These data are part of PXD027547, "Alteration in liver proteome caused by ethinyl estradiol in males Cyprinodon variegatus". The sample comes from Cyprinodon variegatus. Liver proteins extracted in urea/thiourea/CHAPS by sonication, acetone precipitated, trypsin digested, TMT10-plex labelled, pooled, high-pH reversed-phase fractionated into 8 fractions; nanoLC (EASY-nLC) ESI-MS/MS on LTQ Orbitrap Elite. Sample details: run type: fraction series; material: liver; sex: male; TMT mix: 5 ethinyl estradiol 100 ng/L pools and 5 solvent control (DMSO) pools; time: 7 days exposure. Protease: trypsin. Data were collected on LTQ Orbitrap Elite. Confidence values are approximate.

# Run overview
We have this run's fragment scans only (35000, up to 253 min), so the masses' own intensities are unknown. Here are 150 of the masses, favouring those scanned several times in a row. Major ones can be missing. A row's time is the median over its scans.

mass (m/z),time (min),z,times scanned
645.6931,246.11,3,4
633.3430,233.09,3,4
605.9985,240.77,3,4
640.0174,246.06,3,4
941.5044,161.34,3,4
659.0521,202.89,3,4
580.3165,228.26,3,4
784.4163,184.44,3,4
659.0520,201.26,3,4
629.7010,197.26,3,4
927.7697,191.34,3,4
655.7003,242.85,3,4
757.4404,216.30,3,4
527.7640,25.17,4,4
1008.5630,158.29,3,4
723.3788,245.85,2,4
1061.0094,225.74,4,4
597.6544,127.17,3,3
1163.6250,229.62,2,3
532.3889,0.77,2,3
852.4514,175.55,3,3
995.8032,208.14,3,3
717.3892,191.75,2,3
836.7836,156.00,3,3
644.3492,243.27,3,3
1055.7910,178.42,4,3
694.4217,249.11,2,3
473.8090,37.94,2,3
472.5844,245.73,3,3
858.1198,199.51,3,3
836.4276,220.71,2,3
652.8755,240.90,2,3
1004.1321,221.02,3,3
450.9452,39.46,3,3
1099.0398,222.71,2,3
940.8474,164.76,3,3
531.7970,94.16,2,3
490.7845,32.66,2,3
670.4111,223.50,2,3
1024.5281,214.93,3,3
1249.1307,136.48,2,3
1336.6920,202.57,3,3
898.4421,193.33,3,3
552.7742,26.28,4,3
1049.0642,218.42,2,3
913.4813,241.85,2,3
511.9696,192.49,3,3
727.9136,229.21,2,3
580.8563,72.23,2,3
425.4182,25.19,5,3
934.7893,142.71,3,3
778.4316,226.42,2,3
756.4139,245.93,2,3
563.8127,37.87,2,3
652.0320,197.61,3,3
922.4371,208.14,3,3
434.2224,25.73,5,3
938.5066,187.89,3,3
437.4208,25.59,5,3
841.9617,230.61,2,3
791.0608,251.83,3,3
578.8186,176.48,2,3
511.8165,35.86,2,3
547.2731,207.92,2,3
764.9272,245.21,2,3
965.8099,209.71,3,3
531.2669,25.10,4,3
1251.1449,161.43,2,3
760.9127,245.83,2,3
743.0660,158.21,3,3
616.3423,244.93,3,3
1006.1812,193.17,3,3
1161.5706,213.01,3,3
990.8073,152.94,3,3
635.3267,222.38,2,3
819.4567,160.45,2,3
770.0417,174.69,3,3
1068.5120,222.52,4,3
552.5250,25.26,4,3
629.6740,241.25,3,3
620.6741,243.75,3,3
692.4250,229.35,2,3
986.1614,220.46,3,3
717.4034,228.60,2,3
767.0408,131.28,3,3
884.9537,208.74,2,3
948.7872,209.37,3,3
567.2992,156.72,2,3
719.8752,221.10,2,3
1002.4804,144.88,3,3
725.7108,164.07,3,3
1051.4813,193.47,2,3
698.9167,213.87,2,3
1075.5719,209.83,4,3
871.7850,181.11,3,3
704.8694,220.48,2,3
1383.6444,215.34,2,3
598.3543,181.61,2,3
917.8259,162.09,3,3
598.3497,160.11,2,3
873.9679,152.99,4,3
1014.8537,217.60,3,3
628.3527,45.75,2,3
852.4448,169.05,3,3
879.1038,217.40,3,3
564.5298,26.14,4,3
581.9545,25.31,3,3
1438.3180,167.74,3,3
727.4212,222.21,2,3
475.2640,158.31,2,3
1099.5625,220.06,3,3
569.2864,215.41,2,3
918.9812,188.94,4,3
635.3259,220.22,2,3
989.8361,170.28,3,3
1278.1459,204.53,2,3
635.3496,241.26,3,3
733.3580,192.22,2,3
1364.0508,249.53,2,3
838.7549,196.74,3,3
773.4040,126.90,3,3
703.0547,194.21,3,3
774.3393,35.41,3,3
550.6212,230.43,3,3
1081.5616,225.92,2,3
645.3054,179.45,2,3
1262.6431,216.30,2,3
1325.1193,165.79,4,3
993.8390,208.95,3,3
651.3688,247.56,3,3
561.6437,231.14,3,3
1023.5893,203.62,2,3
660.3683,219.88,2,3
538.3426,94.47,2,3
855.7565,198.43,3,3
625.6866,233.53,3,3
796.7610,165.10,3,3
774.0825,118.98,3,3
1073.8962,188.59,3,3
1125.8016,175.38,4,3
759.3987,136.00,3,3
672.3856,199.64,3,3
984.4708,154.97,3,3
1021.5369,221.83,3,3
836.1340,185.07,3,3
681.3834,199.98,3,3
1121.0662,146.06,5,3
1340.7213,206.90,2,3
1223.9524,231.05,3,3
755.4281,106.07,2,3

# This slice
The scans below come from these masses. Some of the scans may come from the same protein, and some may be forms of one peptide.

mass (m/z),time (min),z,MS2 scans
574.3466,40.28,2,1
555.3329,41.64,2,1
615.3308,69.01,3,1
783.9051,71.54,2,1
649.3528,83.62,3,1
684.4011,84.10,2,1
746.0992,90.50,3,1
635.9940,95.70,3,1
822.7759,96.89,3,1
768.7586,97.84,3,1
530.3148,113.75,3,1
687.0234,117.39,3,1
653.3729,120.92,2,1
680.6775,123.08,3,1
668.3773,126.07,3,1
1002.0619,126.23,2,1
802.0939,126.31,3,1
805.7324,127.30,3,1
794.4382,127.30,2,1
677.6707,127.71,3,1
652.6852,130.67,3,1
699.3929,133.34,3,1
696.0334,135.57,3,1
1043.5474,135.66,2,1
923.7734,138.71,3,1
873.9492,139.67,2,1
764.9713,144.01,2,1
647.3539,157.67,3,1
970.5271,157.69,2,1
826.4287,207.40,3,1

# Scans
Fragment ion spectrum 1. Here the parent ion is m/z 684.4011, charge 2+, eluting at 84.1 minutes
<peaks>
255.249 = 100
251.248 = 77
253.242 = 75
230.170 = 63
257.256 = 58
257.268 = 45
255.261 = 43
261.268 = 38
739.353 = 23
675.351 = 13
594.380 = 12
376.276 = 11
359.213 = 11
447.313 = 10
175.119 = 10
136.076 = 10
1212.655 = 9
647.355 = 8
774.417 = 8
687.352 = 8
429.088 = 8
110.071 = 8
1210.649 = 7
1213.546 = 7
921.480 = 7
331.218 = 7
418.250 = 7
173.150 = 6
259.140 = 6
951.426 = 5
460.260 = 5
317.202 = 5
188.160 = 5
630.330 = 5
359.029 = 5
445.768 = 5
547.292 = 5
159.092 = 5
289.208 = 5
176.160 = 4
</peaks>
Candidate peptides:
1) (+229.16)-ETSQVFAK(+229.16) | fairly confident, 90%
Protein: Lysophosphatidylglycerol acyltransferase 1 (A0A3Q2DQK1)
Annotation: whole tag (230.170), b4 (675.351), y3 (594.380), y1 (376.276), b1 (359.213), y2 (447.313), a4 (647.355), b5 (774.417), b6 (921.480), a1 (331.218), b2 (460.260), y6-18^2 (445.768), b3 (547.292)

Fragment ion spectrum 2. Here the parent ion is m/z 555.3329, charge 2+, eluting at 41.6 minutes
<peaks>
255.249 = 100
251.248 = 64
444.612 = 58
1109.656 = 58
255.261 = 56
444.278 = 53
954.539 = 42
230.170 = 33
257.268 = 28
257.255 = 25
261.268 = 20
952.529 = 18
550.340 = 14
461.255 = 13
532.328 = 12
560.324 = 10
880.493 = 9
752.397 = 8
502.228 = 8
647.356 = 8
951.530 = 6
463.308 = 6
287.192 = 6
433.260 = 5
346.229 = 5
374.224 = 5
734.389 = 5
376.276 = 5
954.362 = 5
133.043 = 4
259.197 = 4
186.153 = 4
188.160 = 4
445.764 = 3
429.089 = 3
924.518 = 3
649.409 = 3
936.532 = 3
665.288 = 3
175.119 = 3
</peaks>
Candidate peptides:
1) (+229.16)-GSSVSSK(+229.16) | fairly confident, 90%
Protein: Ubiquinol-cytochrome c reductase core protein 2b (A0A3Q2DA38)
Annotation: precursor (1109.656), whole tag (230.170), y3 (550.340), b3 (461.255), y3-18 (532.328), b4 (560.324), b5 (647.356), y2 (463.308), b1 (287.192), a3 (433.260), a2 (346.229), b2 (374.224), b6 (734.389), y1 (376.276), a1 (259.197), y4 (649.409)

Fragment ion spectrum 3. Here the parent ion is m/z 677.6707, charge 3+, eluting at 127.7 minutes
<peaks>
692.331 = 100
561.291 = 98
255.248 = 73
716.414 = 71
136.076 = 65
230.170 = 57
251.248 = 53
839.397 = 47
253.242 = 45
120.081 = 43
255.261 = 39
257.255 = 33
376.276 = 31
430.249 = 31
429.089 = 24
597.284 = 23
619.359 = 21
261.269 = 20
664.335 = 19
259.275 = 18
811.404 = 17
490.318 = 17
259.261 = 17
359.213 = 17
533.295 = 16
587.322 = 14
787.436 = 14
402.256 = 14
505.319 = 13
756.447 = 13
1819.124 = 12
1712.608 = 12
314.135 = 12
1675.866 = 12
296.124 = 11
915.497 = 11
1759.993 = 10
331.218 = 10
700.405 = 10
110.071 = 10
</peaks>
Candidate peptides:
1) (+229.16)-EAMMFYPTDPNEK(+229.16) | confident, 99%
Protein: Arylsulfatase A (A0A3Q2GHT2)
Annotation: b4 (692.331), b3 (561.291), y4 (716.414), immonium Y (136.076), whole tag (230.170), b5 (839.397), immonium F (120.081), y1 (376.276), b2 (430.249), y3 (619.359), a4 (664.335), a5 (811.404), b1 (359.213), a3 (533.295), a2 (402.256), y2 (505.319), internal PTD (314.135), internal PTD-18 (296.124), a1 (331.218)

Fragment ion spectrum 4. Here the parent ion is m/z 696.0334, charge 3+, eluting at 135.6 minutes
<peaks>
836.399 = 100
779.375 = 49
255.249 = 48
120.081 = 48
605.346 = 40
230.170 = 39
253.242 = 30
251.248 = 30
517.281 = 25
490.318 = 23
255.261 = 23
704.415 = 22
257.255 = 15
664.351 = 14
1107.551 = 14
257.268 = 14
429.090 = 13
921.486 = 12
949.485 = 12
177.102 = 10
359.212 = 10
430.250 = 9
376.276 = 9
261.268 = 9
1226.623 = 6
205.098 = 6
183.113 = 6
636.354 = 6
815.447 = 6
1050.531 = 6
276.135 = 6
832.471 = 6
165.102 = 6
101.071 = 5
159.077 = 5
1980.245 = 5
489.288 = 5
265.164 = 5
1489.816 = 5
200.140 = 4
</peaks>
Candidate peptides:
1) (+229.16)-EASFDGITGFQVDNK(+229.16) | confident, 99%
Protein: Xaa-Pro dipeptidase (A0A3Q2CCY3)
Annotation: b6 (836.399), b5 (779.375), immonium F (120.081), y3 (605.346), whole tag (230.170), b3 (517.281), y2 (490.318), y4 (704.415), b4 (664.351), b9 (1107.551), a7 (921.486), b7 (949.485), internal GF-28 (177.102), b1 (359.212), b2 (430.250), y1 (376.276), internal GF (205.098), a4 (636.354), y5-17 (815.447), b8 (1050.531), internal FQ (276.135), y5 (832.471), immonium Q (101.071), internal AS (159.077), a3 (489.288)

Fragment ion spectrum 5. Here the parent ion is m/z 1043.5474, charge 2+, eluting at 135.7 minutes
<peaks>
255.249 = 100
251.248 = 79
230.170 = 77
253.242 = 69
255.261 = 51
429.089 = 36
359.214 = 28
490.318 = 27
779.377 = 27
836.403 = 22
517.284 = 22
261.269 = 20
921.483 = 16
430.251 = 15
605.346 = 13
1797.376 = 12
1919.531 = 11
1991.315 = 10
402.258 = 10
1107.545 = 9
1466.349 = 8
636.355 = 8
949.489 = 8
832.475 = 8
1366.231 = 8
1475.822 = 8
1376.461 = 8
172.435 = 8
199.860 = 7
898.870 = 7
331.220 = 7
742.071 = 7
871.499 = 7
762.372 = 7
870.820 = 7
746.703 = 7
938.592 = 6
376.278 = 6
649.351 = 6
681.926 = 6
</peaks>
The same neutral mass as scan 4, at another charge and at about the same time. Recurring here: that scan's b5, b6, b7, b9, y1, y2, y3 and y5.
Candidate peptides:
1) (+229.16)-EASFDGITGFQVDNK(+229.16) | confident, 99%
Protein: Xaa-Pro dipeptidase (A0A3Q2CCY3)
Annotation: whole tag (230.170), b1 (359.214), y2 (490.318), b5 (779.377), b6 (836.403), b3 (517.284), b2 (430.251), y3 (605.346), a2 (402.258), b9 (1107.545), b7 (949.489), y5 (832.475), a1 (331.220), y1 (376.278)

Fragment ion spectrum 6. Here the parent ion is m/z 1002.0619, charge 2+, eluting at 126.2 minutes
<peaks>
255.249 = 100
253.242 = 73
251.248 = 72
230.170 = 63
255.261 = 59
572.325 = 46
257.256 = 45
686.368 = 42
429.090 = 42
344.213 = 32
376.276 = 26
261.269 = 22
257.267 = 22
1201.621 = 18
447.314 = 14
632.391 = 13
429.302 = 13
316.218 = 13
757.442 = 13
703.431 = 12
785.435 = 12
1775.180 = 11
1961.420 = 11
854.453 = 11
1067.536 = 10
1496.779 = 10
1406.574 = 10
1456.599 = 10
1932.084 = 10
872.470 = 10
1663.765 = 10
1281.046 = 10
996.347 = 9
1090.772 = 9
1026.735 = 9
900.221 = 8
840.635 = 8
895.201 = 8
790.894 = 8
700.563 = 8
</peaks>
Candidate peptides:
1) (+229.16)-NIDNVSLTDVANAAK(+229.16) | confident, 99%
Protein: Ubiquinol-cytochrome c reductase core protein 2b (A0A3Q2DA38)
Annotation: whole tag (230.170), b3 (572.325), b4 (686.368), b1 (344.213), y1 (376.276), b9 (1201.621), y2 (447.314), y4 (632.391), a2 (429.302), a1 (316.218), a5 (757.442), y5 (703.431), b5 (785.435), b6-18 (854.453), b6 (872.470)

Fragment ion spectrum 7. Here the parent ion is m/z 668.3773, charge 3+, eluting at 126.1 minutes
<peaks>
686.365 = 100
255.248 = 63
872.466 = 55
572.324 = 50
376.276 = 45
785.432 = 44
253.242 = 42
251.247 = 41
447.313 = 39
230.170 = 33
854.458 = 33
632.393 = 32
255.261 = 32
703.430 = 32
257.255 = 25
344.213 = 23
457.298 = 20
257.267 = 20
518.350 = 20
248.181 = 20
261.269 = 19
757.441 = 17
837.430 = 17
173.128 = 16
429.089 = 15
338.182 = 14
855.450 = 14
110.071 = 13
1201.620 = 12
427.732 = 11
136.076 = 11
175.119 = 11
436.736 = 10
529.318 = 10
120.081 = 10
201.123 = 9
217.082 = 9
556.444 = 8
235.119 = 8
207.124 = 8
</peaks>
The same neutral mass as scan 6, in a different charge state and at about the same time. The peaks in common include that scan's b4, b5, b6, b9, y1, y2, y4 and y5.
Candidate peptides:
1) (+229.16)-NIDNVSLTDVANAAK(+229.16) | confident, 99%
Protein: Ubiquinol-cytochrome c reductase core protein 2b (A0A3Q2DA38)
Annotation: b4 (686.365), b6 (872.466), b3 (572.324), y1 (376.276), b5 (785.432), y2 (447.313), whole tag (230.170), b6-18 (854.458), y4 (632.393), y5 (703.430), b1 (344.213), b2 (457.298), y3 (518.350), a5 (757.441), internal SL-28 (173.128), b9 (1201.620), internal SL (201.123), internal TD (217.082)

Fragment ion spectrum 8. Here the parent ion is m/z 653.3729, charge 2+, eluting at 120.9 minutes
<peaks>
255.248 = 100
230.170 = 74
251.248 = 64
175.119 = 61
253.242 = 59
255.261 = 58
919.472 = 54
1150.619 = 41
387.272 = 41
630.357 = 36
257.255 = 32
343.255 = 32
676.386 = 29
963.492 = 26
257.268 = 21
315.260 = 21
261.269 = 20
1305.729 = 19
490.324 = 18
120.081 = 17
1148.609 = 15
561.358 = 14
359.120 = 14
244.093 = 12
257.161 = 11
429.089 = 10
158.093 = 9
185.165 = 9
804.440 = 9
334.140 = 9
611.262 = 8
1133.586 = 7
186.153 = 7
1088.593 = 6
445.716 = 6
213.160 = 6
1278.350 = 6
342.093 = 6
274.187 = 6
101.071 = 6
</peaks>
Candidate peptides:
1) (+229.16)-LFADQDLVR | confident, 99%
Protein: Threonine synthase-like 2 (A0A3Q2DXQ9)
Annotation: whole tag (230.170), y1 (175.119), b6 (919.472), y3 (387.272), y5 (630.357), b1 (343.255), b4 (676.386), y8 (963.492), a1 (315.260), precursor (1305.729), b2 (490.324), immonium F (120.081), b3 (561.358), internal DQD (359.120), y2-17 (257.161), y1-17 (158.093), b5 (804.440), internal FAD (334.140), y2 (274.187), immonium Q (101.071)

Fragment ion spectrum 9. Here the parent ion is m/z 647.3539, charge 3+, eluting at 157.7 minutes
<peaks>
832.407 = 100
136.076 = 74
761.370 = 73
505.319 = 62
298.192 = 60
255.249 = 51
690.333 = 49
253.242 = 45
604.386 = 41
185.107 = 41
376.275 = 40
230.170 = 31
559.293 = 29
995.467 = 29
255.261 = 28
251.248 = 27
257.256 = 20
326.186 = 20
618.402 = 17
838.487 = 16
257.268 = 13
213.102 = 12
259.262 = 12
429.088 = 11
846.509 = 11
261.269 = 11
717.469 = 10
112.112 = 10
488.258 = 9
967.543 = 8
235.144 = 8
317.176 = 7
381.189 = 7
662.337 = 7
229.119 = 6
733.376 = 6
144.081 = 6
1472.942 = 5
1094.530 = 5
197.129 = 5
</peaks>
Candidate peptides:
1) (+229.16)-EEAMAAYVELVEK(+229.16) | confident, 99%
Protein: Diazepam binding inhibitor, acyl-CoA binding protein (A0A3Q2GR28)
Annotation: b6 (832.407), immonium Y (136.076), b5 (761.370), y2 (505.319), b4 (690.333), y3 (604.386), y1 (376.275), whole tag (230.170), b3 (559.293), b7 (995.467), y5 (846.509), y4 (717.469), b2 (488.258), a4 (662.337), internal VE (229.119), a5 (733.376), b8 (1094.530)

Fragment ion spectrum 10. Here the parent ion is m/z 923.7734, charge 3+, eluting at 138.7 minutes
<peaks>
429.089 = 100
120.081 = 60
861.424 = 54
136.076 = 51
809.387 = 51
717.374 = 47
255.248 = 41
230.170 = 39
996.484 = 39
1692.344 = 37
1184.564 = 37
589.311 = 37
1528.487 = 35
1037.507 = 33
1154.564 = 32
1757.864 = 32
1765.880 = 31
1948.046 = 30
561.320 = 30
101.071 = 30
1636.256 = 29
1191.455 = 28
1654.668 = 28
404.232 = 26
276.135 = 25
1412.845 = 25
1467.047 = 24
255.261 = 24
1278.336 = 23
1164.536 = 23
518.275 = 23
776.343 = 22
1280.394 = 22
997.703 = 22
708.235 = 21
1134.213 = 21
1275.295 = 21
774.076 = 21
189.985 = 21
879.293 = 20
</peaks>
Candidate peptides:
1) (+229.16)-SSNAQSGYGTFQQFLDNQQYTR | fairly confident, 90%
Protein: phosphoethanolamine N-methyltransferase (A0A3Q2E2D2)
Annotation: immonium F (120.081), b7 (861.424), immonium Y (136.076), y6 (809.387), b5 (717.374), whole tag (230.170), y9 (1184.564), b4 (589.311), a4 (561.320), immonium Q (101.071), b2 (404.232), b10-18 (1164.536), b3 (518.275)

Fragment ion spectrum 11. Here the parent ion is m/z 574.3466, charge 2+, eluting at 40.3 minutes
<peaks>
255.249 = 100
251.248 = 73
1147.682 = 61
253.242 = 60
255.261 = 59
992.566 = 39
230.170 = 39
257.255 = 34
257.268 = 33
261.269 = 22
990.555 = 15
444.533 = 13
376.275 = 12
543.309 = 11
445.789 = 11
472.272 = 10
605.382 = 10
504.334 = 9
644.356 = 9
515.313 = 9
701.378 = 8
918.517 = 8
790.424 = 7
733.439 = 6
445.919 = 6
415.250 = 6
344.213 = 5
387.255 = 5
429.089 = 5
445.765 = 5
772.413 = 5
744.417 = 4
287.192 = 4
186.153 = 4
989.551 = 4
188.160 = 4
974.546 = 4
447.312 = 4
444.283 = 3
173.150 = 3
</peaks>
Candidate peptides:
1) (+229.16)-GGAGATGAK(+229.16) | fairly confident, 90%
Protein: Ubiquinol-cytochrome c reductase core protein 2b (A0A3Q2DA38)
Annotation: precursor (1147.682), whole tag (230.170), y1 (376.275), b5 (543.309), b4 (472.272), y4 (605.382), y3 (504.334), b6 (644.356), a5 (515.313), b7 (701.378), y6 (733.439), b3 (415.250), b2 (344.213), a3 (387.255), b8 (772.413), a8 (744.417), b1 (287.192), y2 (447.312)

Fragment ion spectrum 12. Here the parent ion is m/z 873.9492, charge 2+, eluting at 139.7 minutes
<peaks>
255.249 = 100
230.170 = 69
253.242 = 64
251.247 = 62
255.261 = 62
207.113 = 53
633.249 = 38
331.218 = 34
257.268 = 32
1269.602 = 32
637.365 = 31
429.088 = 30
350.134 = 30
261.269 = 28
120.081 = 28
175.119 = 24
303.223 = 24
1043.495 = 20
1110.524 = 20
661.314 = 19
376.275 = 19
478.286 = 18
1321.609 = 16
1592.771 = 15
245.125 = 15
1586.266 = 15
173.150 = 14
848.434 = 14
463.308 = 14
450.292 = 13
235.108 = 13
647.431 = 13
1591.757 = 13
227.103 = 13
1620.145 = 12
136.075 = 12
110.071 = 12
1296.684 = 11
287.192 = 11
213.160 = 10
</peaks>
Candidate peptides:
1) (+229.16)-TFPEGSFDVIYSR | confident, 99%
Protein: phosphoethanolamine N-methyltransferase (A0A3Q2E2D2)
Annotation: whole tag (230.170), internal PEGSFD (633.249), b1 (331.218), y11 (1269.602), y5 (637.365), internal SFD (350.134), immonium F (120.081), y1 (175.119), a1 (303.223), y9 (1043.495), b8 (1110.524), b2 (478.286), y2-17 (245.125), b6 (848.434), a2 (450.292), immonium Y (136.075)

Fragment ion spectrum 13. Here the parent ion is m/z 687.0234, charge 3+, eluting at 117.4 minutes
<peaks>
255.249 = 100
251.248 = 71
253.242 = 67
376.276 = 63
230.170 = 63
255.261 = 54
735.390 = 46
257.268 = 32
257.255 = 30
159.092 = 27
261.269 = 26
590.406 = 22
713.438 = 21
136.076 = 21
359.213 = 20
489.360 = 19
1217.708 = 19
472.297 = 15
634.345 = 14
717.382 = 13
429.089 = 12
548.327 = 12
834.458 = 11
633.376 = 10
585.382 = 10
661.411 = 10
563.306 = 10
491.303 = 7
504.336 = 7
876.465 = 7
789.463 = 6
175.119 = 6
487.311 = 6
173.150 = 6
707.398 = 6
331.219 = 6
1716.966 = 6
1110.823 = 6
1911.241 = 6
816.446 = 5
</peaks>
Candidate peptides:
1) (+229.16)-MTTATVYWDQEQK(+229.16) | confident, 98%
Protein: Phospholipase B-like (A0A3Q2E1D8)
Annotation: y1 (376.276), whole tag (230.170), b5 (735.390), immonium W (159.092), immonium Y (136.076), b4 (634.345), b5-18 (717.382), b6 (834.458), y3 (633.376), b3 (563.306), y2 (504.336), y5 (876.465), y2-17 (487.311), a5 (707.398), b6-18 (816.446)
Probable second peptide in the scan: (+229.16)-ELLQLGDK(+229.16), 2+, precursor 687.42. Ions: b2 (472.297), y2 (491.303), y3 (548.327), b3 (585.382), y4 (661.411), b4 (713.438), y5 (789.463)

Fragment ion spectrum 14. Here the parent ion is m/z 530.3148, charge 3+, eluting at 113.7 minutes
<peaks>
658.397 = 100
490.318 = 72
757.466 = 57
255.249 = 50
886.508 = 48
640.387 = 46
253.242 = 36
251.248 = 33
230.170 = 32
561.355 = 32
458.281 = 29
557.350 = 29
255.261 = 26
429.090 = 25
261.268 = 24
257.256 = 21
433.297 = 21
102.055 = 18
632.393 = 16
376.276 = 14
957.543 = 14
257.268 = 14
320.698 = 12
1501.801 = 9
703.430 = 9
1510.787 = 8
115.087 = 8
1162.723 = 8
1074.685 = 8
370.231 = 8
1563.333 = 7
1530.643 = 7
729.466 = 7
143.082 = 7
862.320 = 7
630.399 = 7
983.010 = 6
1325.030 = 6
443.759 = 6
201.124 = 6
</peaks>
Candidate peptides:
1) (+229.16)-IDVTVEAAAGGK(+229.16) | confident, 99%
Protein: Dihydrolipoyl dehydrogenase (A0A3Q2GGT5)
Annotation: b4 (658.397), y3 (490.318), b5 (757.466), b6 (886.508), b4-18 (640.387), whole tag (230.170), y4 (561.355), b2 (458.281), b3 (557.350), y2 (433.297), immonium E (102.055), y5 (632.393), y1 (376.276), b7 (957.543), y6 (703.430), internal AA-28 (115.087), a5 (729.466), internal AA (143.082), a4 (630.399), internal VT (201.124)

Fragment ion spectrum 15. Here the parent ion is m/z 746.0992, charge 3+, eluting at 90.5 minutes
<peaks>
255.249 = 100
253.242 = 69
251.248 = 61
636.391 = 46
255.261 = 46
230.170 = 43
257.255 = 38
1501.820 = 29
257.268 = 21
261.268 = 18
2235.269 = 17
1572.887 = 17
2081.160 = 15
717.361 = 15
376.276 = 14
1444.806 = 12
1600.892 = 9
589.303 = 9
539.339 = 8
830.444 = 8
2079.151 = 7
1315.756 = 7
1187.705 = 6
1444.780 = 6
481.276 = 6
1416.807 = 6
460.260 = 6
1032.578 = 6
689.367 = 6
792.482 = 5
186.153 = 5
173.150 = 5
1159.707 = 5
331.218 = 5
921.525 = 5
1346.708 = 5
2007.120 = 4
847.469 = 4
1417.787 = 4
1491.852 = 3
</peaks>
Candidate peptides:
1) (+229.16)-TEEQLK(+229.16)QEGVPYK(+229.16) | confident, 99%
Protein: Dihydrolipoyl dehydrogenase (A0A3Q2GGT5)
Annotation: y3 (636.391), whole tag (230.170), b9 (1501.820), b4 (717.361), y1 (376.276), b8 (1444.806), b10 (1600.892), b3 (589.303), y2 (539.339), b5 (830.444), b7 (1315.756), b6 (1187.705), a8 (1416.807), b2 (460.260), a4 (689.367), y5 (792.482), a6 (1159.707), b1 (331.218), y6 (921.525)

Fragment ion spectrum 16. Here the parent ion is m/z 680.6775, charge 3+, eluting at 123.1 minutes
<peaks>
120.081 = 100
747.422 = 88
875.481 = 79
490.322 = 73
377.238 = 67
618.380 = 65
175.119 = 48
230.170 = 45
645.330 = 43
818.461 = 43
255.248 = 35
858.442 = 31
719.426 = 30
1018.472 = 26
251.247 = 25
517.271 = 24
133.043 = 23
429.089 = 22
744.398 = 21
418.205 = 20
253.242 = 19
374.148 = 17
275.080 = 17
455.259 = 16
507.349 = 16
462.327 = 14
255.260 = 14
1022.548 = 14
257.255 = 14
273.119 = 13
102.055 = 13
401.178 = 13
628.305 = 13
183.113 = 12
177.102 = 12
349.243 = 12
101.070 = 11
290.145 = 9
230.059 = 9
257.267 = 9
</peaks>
Candidate peptides:
1) (+229.16)-FIQEAGFC(+57.02)NVQVQDR | confident, 99%
Protein: phosphoethanolamine N-methyltransferase (A0A3Q2E2D2)
Annotation: immonium F (120.081), b4 (747.422), b6 (875.481), b2 (490.322), b1 (377.238), b3 (618.380), y1 (175.119), whole tag (230.170), y5 (645.330), b5 (818.461), y7 (858.442), a4 (719.426), y8 (1018.472), y4 (517.271), immonium C(cam) (133.043), y6 (744.398), y3 (418.205), internal C(+57.02)NV (374.148), internal C(+57.02)N (275.080), internal VQVQ (455.259), a2 (462.327), b7 (1022.548), y2-17 (273.119), immonium E (102.055), y3-17 (401.178), y5-17 (628.305), a1 (349.243), immonium Q (101.070), y2 (290.145)

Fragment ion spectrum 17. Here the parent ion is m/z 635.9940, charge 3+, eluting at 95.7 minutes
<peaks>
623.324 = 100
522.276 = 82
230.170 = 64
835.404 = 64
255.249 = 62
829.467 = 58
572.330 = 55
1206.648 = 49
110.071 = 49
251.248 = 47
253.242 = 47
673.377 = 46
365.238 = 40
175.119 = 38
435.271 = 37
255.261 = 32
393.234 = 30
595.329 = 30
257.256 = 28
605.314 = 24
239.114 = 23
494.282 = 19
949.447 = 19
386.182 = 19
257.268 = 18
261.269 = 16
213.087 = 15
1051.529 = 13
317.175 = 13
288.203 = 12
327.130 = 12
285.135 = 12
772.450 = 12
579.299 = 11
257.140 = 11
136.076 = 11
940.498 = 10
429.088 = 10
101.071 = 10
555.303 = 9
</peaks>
Candidate peptides:
1) (+229.16)-YETPDNQGVTHFLR | confident, 99%
Protein: Ubiquinol-cytochrome c reductase core protein 2b (A0A3Q2DA38)
Annotation: b3 (623.324), b2 (522.276), whole tag (230.170), b5 (835.404), y7 (829.467), y4 (572.330), immonium H (110.071), y5 (673.377), a1 (365.238), y1 (175.119), y3 (435.271), b1 (393.234), a3 (595.329), b3-18 (605.314), internal TH (239.114), a2 (494.282), b6 (949.447), internal THF (386.182), internal PD (213.087), y2 (288.203), internal PDN (327.130), internal HF (285.135), y6 (772.450), internal HF-28 (257.140), immonium Y (136.076), y8-17 (940.498), immonium Q (101.071), y4-17 (555.303)

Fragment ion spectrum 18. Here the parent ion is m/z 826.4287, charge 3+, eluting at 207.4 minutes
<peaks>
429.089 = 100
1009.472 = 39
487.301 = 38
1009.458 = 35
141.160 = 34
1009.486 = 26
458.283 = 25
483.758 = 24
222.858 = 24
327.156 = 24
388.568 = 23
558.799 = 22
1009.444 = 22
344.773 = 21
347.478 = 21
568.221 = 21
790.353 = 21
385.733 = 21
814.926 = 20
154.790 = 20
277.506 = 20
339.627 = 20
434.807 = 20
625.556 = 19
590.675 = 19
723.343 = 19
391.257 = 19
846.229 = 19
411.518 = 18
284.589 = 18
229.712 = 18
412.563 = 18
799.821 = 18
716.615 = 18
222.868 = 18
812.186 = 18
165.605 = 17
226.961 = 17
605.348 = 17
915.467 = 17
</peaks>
Candidate peptides:
1) (+229.16)-DLFSSDDIVDLIGGAQDALQR | leaning, 75%
2) none of these | doubtful, 25%
Protein: Reticulon (A0A3Q2CEW5), if the peptide is right
Annotation: b7 (1009.472), y4 (487.301), b2 (458.283), b3 (605.348), y9 (915.467)

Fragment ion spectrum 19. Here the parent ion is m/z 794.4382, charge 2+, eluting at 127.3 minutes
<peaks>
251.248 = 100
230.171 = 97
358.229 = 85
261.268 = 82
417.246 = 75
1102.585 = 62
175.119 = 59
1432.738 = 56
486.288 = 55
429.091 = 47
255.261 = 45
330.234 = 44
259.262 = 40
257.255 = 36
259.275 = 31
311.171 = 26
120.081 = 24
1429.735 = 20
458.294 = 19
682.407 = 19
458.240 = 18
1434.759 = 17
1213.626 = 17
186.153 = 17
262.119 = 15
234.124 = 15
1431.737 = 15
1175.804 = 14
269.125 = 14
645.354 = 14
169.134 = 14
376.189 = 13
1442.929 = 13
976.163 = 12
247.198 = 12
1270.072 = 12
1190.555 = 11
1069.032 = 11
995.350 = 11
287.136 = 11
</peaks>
Candidate peptides:
1) (+229.16)-QQPVNFLDLER | confident, 99%
Protein: Arylsulfatase A (A0A3Q2GHT2)
Annotation: whole tag (230.171), b1 (358.229), y3 (417.246), y9 (1102.585), y1 (175.119), b2 (486.288), a1 (330.234), internal PVN (311.171), immonium F (120.081), a2 (458.294), b4 (682.407), internal PVNF (458.240), y10-17 (1213.626), y5 (645.354), internal FLD (376.189), y2-17 (287.136)

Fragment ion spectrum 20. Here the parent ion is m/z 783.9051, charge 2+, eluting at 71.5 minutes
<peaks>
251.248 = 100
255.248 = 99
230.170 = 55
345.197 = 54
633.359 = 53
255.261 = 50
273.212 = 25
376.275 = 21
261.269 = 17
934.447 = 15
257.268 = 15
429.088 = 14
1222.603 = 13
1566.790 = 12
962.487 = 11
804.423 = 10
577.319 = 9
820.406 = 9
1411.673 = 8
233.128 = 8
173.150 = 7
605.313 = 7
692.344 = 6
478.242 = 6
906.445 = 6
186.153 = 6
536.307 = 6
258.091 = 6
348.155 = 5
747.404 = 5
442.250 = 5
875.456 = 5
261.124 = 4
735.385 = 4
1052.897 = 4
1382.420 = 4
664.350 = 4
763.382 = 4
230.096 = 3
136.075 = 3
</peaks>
Candidate peptides:
1) (+229.16)-DPYSAGNPC(+57.02)K(+229.16) | confident, 99%
Protein: Phospholipase B-like (A0A3Q2E1D8)
Annotation: whole tag (230.170), b1 (345.197), y3 (633.359), y1 (376.275), b7 (934.447), y9 (1222.603), precursor (1566.790), y7 (962.487), y5 (804.423), a3 (577.319), b6 (820.406), b3 (605.313), b4 (692.344), a7 (906.445), y2 (536.307), internal PYS (348.155), y4 (747.404), b2 (442.250), y6 (875.456), a5 (735.385), a4 (664.350), b5 (763.382), immonium Y (136.075)

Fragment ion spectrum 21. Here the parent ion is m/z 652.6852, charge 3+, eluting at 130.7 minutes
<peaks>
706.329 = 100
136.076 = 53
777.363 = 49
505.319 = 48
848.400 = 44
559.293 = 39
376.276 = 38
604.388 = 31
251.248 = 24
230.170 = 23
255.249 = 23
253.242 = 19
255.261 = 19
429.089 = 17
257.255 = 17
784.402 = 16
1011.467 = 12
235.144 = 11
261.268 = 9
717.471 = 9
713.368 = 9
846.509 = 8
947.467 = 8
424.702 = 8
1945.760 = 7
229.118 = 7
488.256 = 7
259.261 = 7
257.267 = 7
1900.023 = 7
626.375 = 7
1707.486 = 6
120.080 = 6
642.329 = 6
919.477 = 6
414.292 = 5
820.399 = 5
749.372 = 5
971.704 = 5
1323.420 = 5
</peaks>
Relative to scan 9, the neutral mass is about 15.99 Da heavier. The peaks in common include that scan's b2, b3, y1, y2, y3, y4 and y5. Shifted by that mass: that scan's b4 to 706.329, b5 to 777.363, b6 to 848.400, b7 to 1011.467.
Candidate peptides:
1) (+229.16)-EEAM(+15.99)AAYVELVEK(+229.16) | confident, 99%
Protein: Diazepam binding inhibitor, acyl-CoA binding protein (A0A3Q2GR28)
Annotation: b4 (706.329), immonium Y (136.076), b5 (777.363), y2 (505.319), b6 (848.400), b3 (559.293), y1 (376.276), y3 (604.388), whole tag (230.170), b6-64 (784.402), b7 (1011.467), y4 (717.471), b5-64 (713.368), y5 (846.509), b7-64 (947.467), internal VE (229.118), b2 (488.256), b4-64 (642.329), a5 (749.372)

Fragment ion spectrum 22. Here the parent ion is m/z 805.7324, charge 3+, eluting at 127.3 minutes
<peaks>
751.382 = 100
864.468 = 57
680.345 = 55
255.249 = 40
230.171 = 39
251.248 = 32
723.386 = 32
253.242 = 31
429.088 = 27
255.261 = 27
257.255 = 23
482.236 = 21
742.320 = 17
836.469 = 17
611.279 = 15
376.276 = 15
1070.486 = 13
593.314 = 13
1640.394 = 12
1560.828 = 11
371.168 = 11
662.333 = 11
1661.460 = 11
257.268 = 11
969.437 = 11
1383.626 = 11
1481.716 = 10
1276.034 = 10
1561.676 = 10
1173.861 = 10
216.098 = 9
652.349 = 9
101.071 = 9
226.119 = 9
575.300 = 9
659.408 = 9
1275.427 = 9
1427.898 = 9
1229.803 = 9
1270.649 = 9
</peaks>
Candidate peptides:
1) (+229.16)-FESSALPAGQQTNLMEYGSR | confident, 99%
Protein: Heat shock protein 75 kDa, mitochondrial (A0A3Q2FGD8)
Annotation: b5 (751.382), b6 (864.468), b4 (680.345), whole tag (230.171), a5 (723.386), y4 (482.236), y6 (742.320), a6 (836.469), y5 (611.279), y9 (1070.486), b3 (593.314), b4-18 (662.333), y8 (969.437), y12 (1383.626), internal TN (216.098), a4 (652.349), immonium Q (101.071), internal PAG (226.119), b3-18 (575.300)

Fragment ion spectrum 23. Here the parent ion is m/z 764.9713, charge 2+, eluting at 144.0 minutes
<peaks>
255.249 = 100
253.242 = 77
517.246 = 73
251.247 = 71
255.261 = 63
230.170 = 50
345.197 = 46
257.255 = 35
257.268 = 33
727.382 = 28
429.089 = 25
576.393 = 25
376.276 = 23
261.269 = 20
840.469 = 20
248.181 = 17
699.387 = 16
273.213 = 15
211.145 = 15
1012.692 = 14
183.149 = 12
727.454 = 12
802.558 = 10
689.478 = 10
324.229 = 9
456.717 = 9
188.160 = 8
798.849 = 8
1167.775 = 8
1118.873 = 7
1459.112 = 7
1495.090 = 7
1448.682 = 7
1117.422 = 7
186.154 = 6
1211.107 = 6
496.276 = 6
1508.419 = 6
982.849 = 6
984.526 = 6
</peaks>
Candidate peptides:
1) (+229.16)-N(+0.98)GDPILISLK(+229.16) | confident, 99%
Protein: Coronin (A0A3Q2EJQ5)
Annotation: b3 (517.246), whole tag (230.170), b1 (345.197), b5 (727.382), y3 (576.393), y1 (376.276), b6 (840.469), a5 (699.387), y7 (1012.692), y5 (802.558), y4 (689.478), internal PIL (324.229)

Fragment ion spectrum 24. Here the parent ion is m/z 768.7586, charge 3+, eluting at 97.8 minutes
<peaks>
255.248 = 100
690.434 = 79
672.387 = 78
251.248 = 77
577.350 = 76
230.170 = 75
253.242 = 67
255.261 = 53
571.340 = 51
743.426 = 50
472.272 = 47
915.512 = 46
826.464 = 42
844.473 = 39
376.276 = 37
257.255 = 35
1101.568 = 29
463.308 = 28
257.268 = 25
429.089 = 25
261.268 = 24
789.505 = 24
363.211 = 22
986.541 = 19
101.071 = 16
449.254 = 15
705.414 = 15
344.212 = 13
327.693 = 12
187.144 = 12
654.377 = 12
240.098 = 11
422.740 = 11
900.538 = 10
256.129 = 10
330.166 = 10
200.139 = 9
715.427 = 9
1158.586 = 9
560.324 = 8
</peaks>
Candidate peptides:
1) (+229.16)-NQVTATAADGTQQVINSK(+229.16) | confident, 99%
Protein: Dihydrolipoyl dehydrogenase (A0A3Q2GGT5)
Annotation: y4 (690.434), b4 (672.387), y3 (577.350), whole tag (230.170), b3 (571.340), b5 (743.426), b2 (472.272), b7 (915.512), b6-18 (826.464), b6 (844.473), y1 (376.276), b9 (1101.568), y2 (463.308), y5 (789.505), b8 (986.541), immonium Q (101.071), b1 (344.212), b4-18 (654.377), y6-17 (900.538), a5 (715.427), b10 (1158.586), y3-17 (560.324)

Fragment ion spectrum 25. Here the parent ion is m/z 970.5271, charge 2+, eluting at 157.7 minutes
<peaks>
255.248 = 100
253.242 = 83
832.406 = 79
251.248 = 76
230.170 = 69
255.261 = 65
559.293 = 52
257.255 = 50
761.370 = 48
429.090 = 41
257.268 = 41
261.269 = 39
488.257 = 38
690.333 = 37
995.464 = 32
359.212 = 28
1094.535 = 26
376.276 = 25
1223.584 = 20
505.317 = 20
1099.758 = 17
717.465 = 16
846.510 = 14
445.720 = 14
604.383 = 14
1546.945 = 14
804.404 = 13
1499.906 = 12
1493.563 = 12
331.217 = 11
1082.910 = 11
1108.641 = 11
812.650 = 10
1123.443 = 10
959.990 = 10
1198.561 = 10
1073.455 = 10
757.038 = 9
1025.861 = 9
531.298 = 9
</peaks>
The same neutral mass as scan 9, at another charge and at about the same time. The peaks in common include scan 9's b6, b7, b8, y1, y2, y3, y4 and y5.
Candidate peptides:
1) (+229.16)-EEAMAAYVELVEK(+229.16) | confident, 99%
Protein: Diazepam binding inhibitor, acyl-CoA binding protein (A0A3Q2GR28)
Annotation: b6 (832.406), whole tag (230.170), b3 (559.293), b5 (761.370), b2 (488.257), b4 (690.333), b7 (995.464), b1 (359.212), b8 (1094.535), y1 (376.276), b9 (1223.584), y2 (505.317), y4 (717.465), y5 (846.510), y3 (604.383), a1 (331.217), y7 (1108.641), a3 (531.298)

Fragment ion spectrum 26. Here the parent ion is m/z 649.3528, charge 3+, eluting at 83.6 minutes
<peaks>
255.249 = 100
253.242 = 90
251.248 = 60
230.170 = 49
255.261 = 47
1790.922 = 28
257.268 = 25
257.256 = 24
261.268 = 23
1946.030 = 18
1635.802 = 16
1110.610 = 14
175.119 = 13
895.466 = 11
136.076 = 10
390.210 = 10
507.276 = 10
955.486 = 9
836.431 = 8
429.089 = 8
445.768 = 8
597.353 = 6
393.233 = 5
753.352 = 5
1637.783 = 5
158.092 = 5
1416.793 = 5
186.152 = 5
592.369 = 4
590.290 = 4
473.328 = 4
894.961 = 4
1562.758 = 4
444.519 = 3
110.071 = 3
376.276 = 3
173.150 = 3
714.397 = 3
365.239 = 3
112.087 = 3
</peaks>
Candidate peptides:
1) (+229.16)-YNLTDK(+229.16)YAEGSAR | confident, 99%
Protein: Nuclear protein 1b (A0A3Q2D0X7)
Annotation: whole tag (230.170), precursor (1946.030), y8 (1110.610), y1 (175.119), immonium Y (136.076), y4 (390.210), b2 (507.276), b5 (836.431), b6^2 (597.353), b1 (393.233), y7 (753.352), y1-17 (158.092), a3 (592.369), y6 (590.290), b8^2 (714.397), a1 (365.239), immonium R-17 (112.087)

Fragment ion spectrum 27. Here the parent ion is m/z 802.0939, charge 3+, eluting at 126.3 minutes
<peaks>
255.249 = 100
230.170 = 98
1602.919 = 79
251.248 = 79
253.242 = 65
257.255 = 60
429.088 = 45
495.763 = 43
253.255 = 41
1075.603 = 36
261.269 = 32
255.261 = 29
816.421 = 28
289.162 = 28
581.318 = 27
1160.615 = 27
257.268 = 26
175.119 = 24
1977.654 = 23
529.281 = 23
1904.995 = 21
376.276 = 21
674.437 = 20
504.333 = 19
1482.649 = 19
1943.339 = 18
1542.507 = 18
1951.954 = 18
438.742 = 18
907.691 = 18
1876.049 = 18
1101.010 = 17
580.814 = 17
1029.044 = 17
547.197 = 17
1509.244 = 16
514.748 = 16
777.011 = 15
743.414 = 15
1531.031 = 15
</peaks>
Candidate peptides:
1) (+229.16)-RPYTENLGLESVGIELDNR | leaning, 80%
2) none of these | doubtful, 20%
Protein: Dihydrolipoyl dehydrogenase (A0A3Q2GGT5), if the peptide is right
Annotation: whole tag (230.170), b6^2 (495.763), y7 (816.421), y2 (289.162), b8 (1160.615), y1 (175.119), b5^2 (438.742), b8^2 (580.814)

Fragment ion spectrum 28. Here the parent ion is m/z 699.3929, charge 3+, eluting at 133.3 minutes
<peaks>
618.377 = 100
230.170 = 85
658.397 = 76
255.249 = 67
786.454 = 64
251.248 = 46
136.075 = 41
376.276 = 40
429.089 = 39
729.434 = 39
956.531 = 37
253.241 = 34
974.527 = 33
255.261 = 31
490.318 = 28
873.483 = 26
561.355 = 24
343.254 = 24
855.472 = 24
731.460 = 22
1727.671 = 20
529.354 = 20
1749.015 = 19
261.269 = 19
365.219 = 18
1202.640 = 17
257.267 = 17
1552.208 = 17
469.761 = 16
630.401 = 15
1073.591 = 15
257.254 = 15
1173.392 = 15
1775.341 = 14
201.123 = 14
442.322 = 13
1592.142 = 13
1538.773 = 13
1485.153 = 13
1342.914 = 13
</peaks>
Candidate peptides:
1) (+229.16)-LVSEAGSTVEYLGANK(+229.16) | confident, 99%
Protein: Cytochrome c oxidase subunit 7A2 like (A0A3Q2CH06)
Annotation: y4 (618.377), whole tag (230.170), b4 (658.397), b6 (786.454), immonium Y (136.075), y1 (376.276), b5 (729.434), b8-18 (956.531), b8 (974.527), y2 (490.318), b7 (873.483), y3 (561.355), b1 (343.254), b7-18 (855.472), y5 (731.460), b3 (529.354), b10 (1202.640), a4 (630.401), internal TV (201.123), b2 (442.322)

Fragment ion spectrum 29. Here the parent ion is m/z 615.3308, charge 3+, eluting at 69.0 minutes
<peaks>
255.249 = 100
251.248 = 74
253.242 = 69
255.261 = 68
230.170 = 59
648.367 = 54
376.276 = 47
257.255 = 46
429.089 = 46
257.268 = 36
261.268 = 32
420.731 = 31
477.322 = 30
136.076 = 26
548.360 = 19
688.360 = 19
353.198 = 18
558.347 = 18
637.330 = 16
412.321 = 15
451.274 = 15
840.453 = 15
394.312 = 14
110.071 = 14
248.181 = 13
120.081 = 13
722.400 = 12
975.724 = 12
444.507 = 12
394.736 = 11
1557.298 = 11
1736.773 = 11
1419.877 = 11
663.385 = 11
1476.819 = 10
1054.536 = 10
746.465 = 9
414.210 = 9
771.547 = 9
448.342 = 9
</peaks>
Candidate peptides:
1) (+229.16)-RFDGYANQDATK(+229.16) | confident, 99%
Protein: Arachidonate--CoA ligase (A0A3Q2DKM0)
Annotation: whole tag (230.170), b3 (648.367), y1 (376.276), y2 (477.322), immonium Y (136.076), y3 (548.360), b4-17 (688.360), b4^2 (353.198), immonium F (120.081), y4 (663.385)

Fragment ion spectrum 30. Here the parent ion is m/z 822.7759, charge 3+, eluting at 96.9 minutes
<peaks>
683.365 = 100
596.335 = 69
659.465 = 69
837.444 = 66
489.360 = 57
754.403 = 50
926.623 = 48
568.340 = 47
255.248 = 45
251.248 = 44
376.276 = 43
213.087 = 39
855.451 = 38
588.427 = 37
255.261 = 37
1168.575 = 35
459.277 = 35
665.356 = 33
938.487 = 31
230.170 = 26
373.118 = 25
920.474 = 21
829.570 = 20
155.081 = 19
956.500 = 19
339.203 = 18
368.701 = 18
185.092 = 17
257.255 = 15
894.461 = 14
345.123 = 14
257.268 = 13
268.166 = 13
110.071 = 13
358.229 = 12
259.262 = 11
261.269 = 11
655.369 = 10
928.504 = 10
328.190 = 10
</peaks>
Candidate peptides:
1) (+229.16)-GATHSATTPDPDC(+57.02)PGIAVLK(+229.16) | confident, 99%
Protein: Arylsulfatase A (A0A3Q2GHT2)
Annotation: b5 (683.365), b4 (596.335), y4 (659.465), b7-18 (837.444), y2 (489.360), b6 (754.403), y7 (926.623), a4 (568.340), y1 (376.276), internal PD (213.087), b7 (855.451), y3 (588.427), b10 (1168.575), b3 (459.277), b5-18 (665.356), b8-18 (938.487), whole tag (230.170), internal PDC(+57.02) (373.118), y6 (829.570), internal PG (155.081), b8 (956.500), internal PGIA (339.203), b6-18^2 (368.701), internal PD-28 (185.092), internal PGI (268.166), immonium H (110.071), b2 (358.229), a5 (655.369), a8 (928.504)

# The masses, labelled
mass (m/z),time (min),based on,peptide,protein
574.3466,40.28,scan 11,(+229.16)-GGAGATGAK(+229.16),Ubiquinol-cytochrome c reductase core protein 2b (A0A3Q2DA38)
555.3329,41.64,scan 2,(+229.16)-GSSVSSK(+229.16),Ubiquinol-cytochrome c reductase core protein 2b (A0A3Q2DA38)
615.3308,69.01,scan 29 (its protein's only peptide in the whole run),(+229.16)-RFDGYANQDATK(+229.16),Arachidonate--CoA ligase (A0A3Q2DKM0) (rests on one peptide)
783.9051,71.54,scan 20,(+229.16)-DPYSAGNPC(+57.02)K(+229.16),Phospholipase B-like (A0A3Q2E1D8)
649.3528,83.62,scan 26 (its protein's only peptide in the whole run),(+229.16)-YNLTDK(+229.16)YAEGSAR,Nuclear protein 1b (A0A3Q2D0X7) (rests on one peptide)
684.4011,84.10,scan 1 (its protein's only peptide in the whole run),(+229.16)-ETSQVFAK(+229.16),Lysophosphatidylglycerol acyltransferase 1 (A0A3Q2DQK1) (rests on one peptide)
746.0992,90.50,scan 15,(+229.16)-TEEQLK(+229.16)QEGVPYK(+229.16),Dihydrolipoyl dehydrogenase (A0A3Q2GGT5)
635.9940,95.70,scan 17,(+229.16)-YETPDNQGVTHFLR,Ubiquinol-cytochrome c reductase core protein 2b (A0A3Q2DA38)
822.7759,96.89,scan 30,(+229.16)-GATHSATTPDPDC(+57.02)PGIAVLK(+229.16),Arylsulfatase A (A0A3Q2GHT2)
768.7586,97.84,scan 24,(+229.16)-NQVTATAADGTQQVINSK(+229.16),Dihydrolipoyl dehydrogenase (A0A3Q2GGT5)
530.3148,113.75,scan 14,(+229.16)-IDVTVEAAAGGK(+229.16),Dihydrolipoyl dehydrogenase (A0A3Q2GGT5)
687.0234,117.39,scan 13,(+229.16)-MTTATVYWDQEQK(+229.16),Phospholipase B-like (A0A3Q2E1D8)
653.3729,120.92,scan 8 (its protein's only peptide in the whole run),(+229.16)-LFADQDLVR,Threonine synthase-like 2 (A0A3Q2DXQ9) (rests on one peptide)
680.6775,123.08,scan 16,(+229.16)-FIQEAGFC(+57.02)NVQVQDR,phosphoethanolamine N-methyltransferase (A0A3Q2E2D2)
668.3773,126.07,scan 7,(+229.16)-NIDNVSLTDVANAAK(+229.16),Ubiquinol-cytochrome c reductase core protein 2b (A0A3Q2DA38)
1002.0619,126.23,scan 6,(+229.16)-NIDNVSLTDVANAAK(+229.16),Ubiquinol-cytochrome c reductase core protein 2b (A0A3Q2DA38)
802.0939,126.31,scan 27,(+229.16)-RPYTENLGLESVGIELDNR (uncertain),"Dihydrolipoyl dehydrogenase (A0A3Q2GGT5), if the peptide is right"
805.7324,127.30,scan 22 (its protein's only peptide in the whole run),(+229.16)-FESSALPAGQQTNLMEYGSR,"Heat shock protein 75 kDa, mitochondrial (A0A3Q2FGD8) (rests on one peptide)"
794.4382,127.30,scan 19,(+229.16)-QQPVNFLDLER,Arylsulfatase A (A0A3Q2GHT2)
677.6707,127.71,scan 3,(+229.16)-EAMMFYPTDPNEK(+229.16),Arylsulfatase A (A0A3Q2GHT2)
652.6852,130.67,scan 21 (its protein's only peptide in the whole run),(+229.16)-EEAM(+15.99)AAYVELVEK(+229.16),"Diazepam binding inhibitor, acyl-CoA binding protein (A0A3Q2GR28) (rests on one peptide)"
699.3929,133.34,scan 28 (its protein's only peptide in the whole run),(+229.16)-LVSEAGSTVEYLGANK(+229.16),Cytochrome c oxidase subunit 7A2 like (A0A3Q2CH06) (rests on one peptide)
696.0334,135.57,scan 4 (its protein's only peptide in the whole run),(+229.16)-EASFDGITGFQVDNK(+229.16),Xaa-Pro dipeptidase (A0A3Q2CCY3) (rests on one peptide)
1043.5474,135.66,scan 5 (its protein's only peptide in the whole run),(+229.16)-EASFDGITGFQVDNK(+229.16),Xaa-Pro dipeptidase (A0A3Q2CCY3) (rests on one peptide)
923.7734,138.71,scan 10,(+229.16)-SSNAQSGYGTFQQFLDNQQYTR,phosphoethanolamine N-methyltransferase (A0A3Q2E2D2)
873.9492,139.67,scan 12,(+229.16)-TFPEGSFDVIYSR,phosphoethanolamine N-methyltransferase (A0A3Q2E2D2)
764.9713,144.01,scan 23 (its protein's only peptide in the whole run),(+229.16)-N(+0.98)GDPILISLK(+229.16),Coronin (A0A3Q2EJQ5) (rests on one peptide)
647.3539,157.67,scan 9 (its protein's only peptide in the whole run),(+229.16)-EEAMAAYVELVEK(+229.16),"Diazepam binding inhibitor, acyl-CoA binding protein (A0A3Q2GR28) (rests on one peptide)"
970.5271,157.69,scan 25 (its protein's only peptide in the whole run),(+229.16)-EEAMAAYVELVEK(+229.16),"Diazepam binding inhibitor, acyl-CoA binding protein (A0A3Q2GR28) (rests on one peptide)"
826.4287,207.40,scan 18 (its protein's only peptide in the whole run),(+229.16)-DLFSSDDIVDLIGGAQDALQR (uncertain),"Reticulon (A0A3Q2CEW5), if the peptide is right (rests on one peptide)"

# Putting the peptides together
- Scans 2, 6, 7, 11 and 17: 4 peptides of Ubiquinol-cytochrome c reductase core protein 2b (A0A3Q2DA38). These scans cover residues 66-79, 237-245, 297-303 and 410-424 of its 448 residues.
- Scans 3, 19 and 30: 3 peptides of Arylsulfatase A (A0A3Q2GHT2). These scans cover residues 190-200, 372-384 and 403-422 of its 500 residues.
- Scans 10, 12 and 16: 3 peptides of phosphoethanolamine N-methyltransferase (A0A3Q2E2D2). These scans cover residues 227-248, 344-356 and 418-432 of its 492 residues.
- Scans 13 and 20: 2 peptides of Phospholipase B-like (A0A3Q2E1D8). These scans cover residues 24-36 and 448-457 of its 537 residues.
- Scans 14, 15 and 24: 3 peptides of Dihydrolipoyl dehydrogenase (A0A3Q2GGT5). These scans cover residues 159-176, 288-299 and 404-416 of its 508 residues. Scan 27 may belong here too.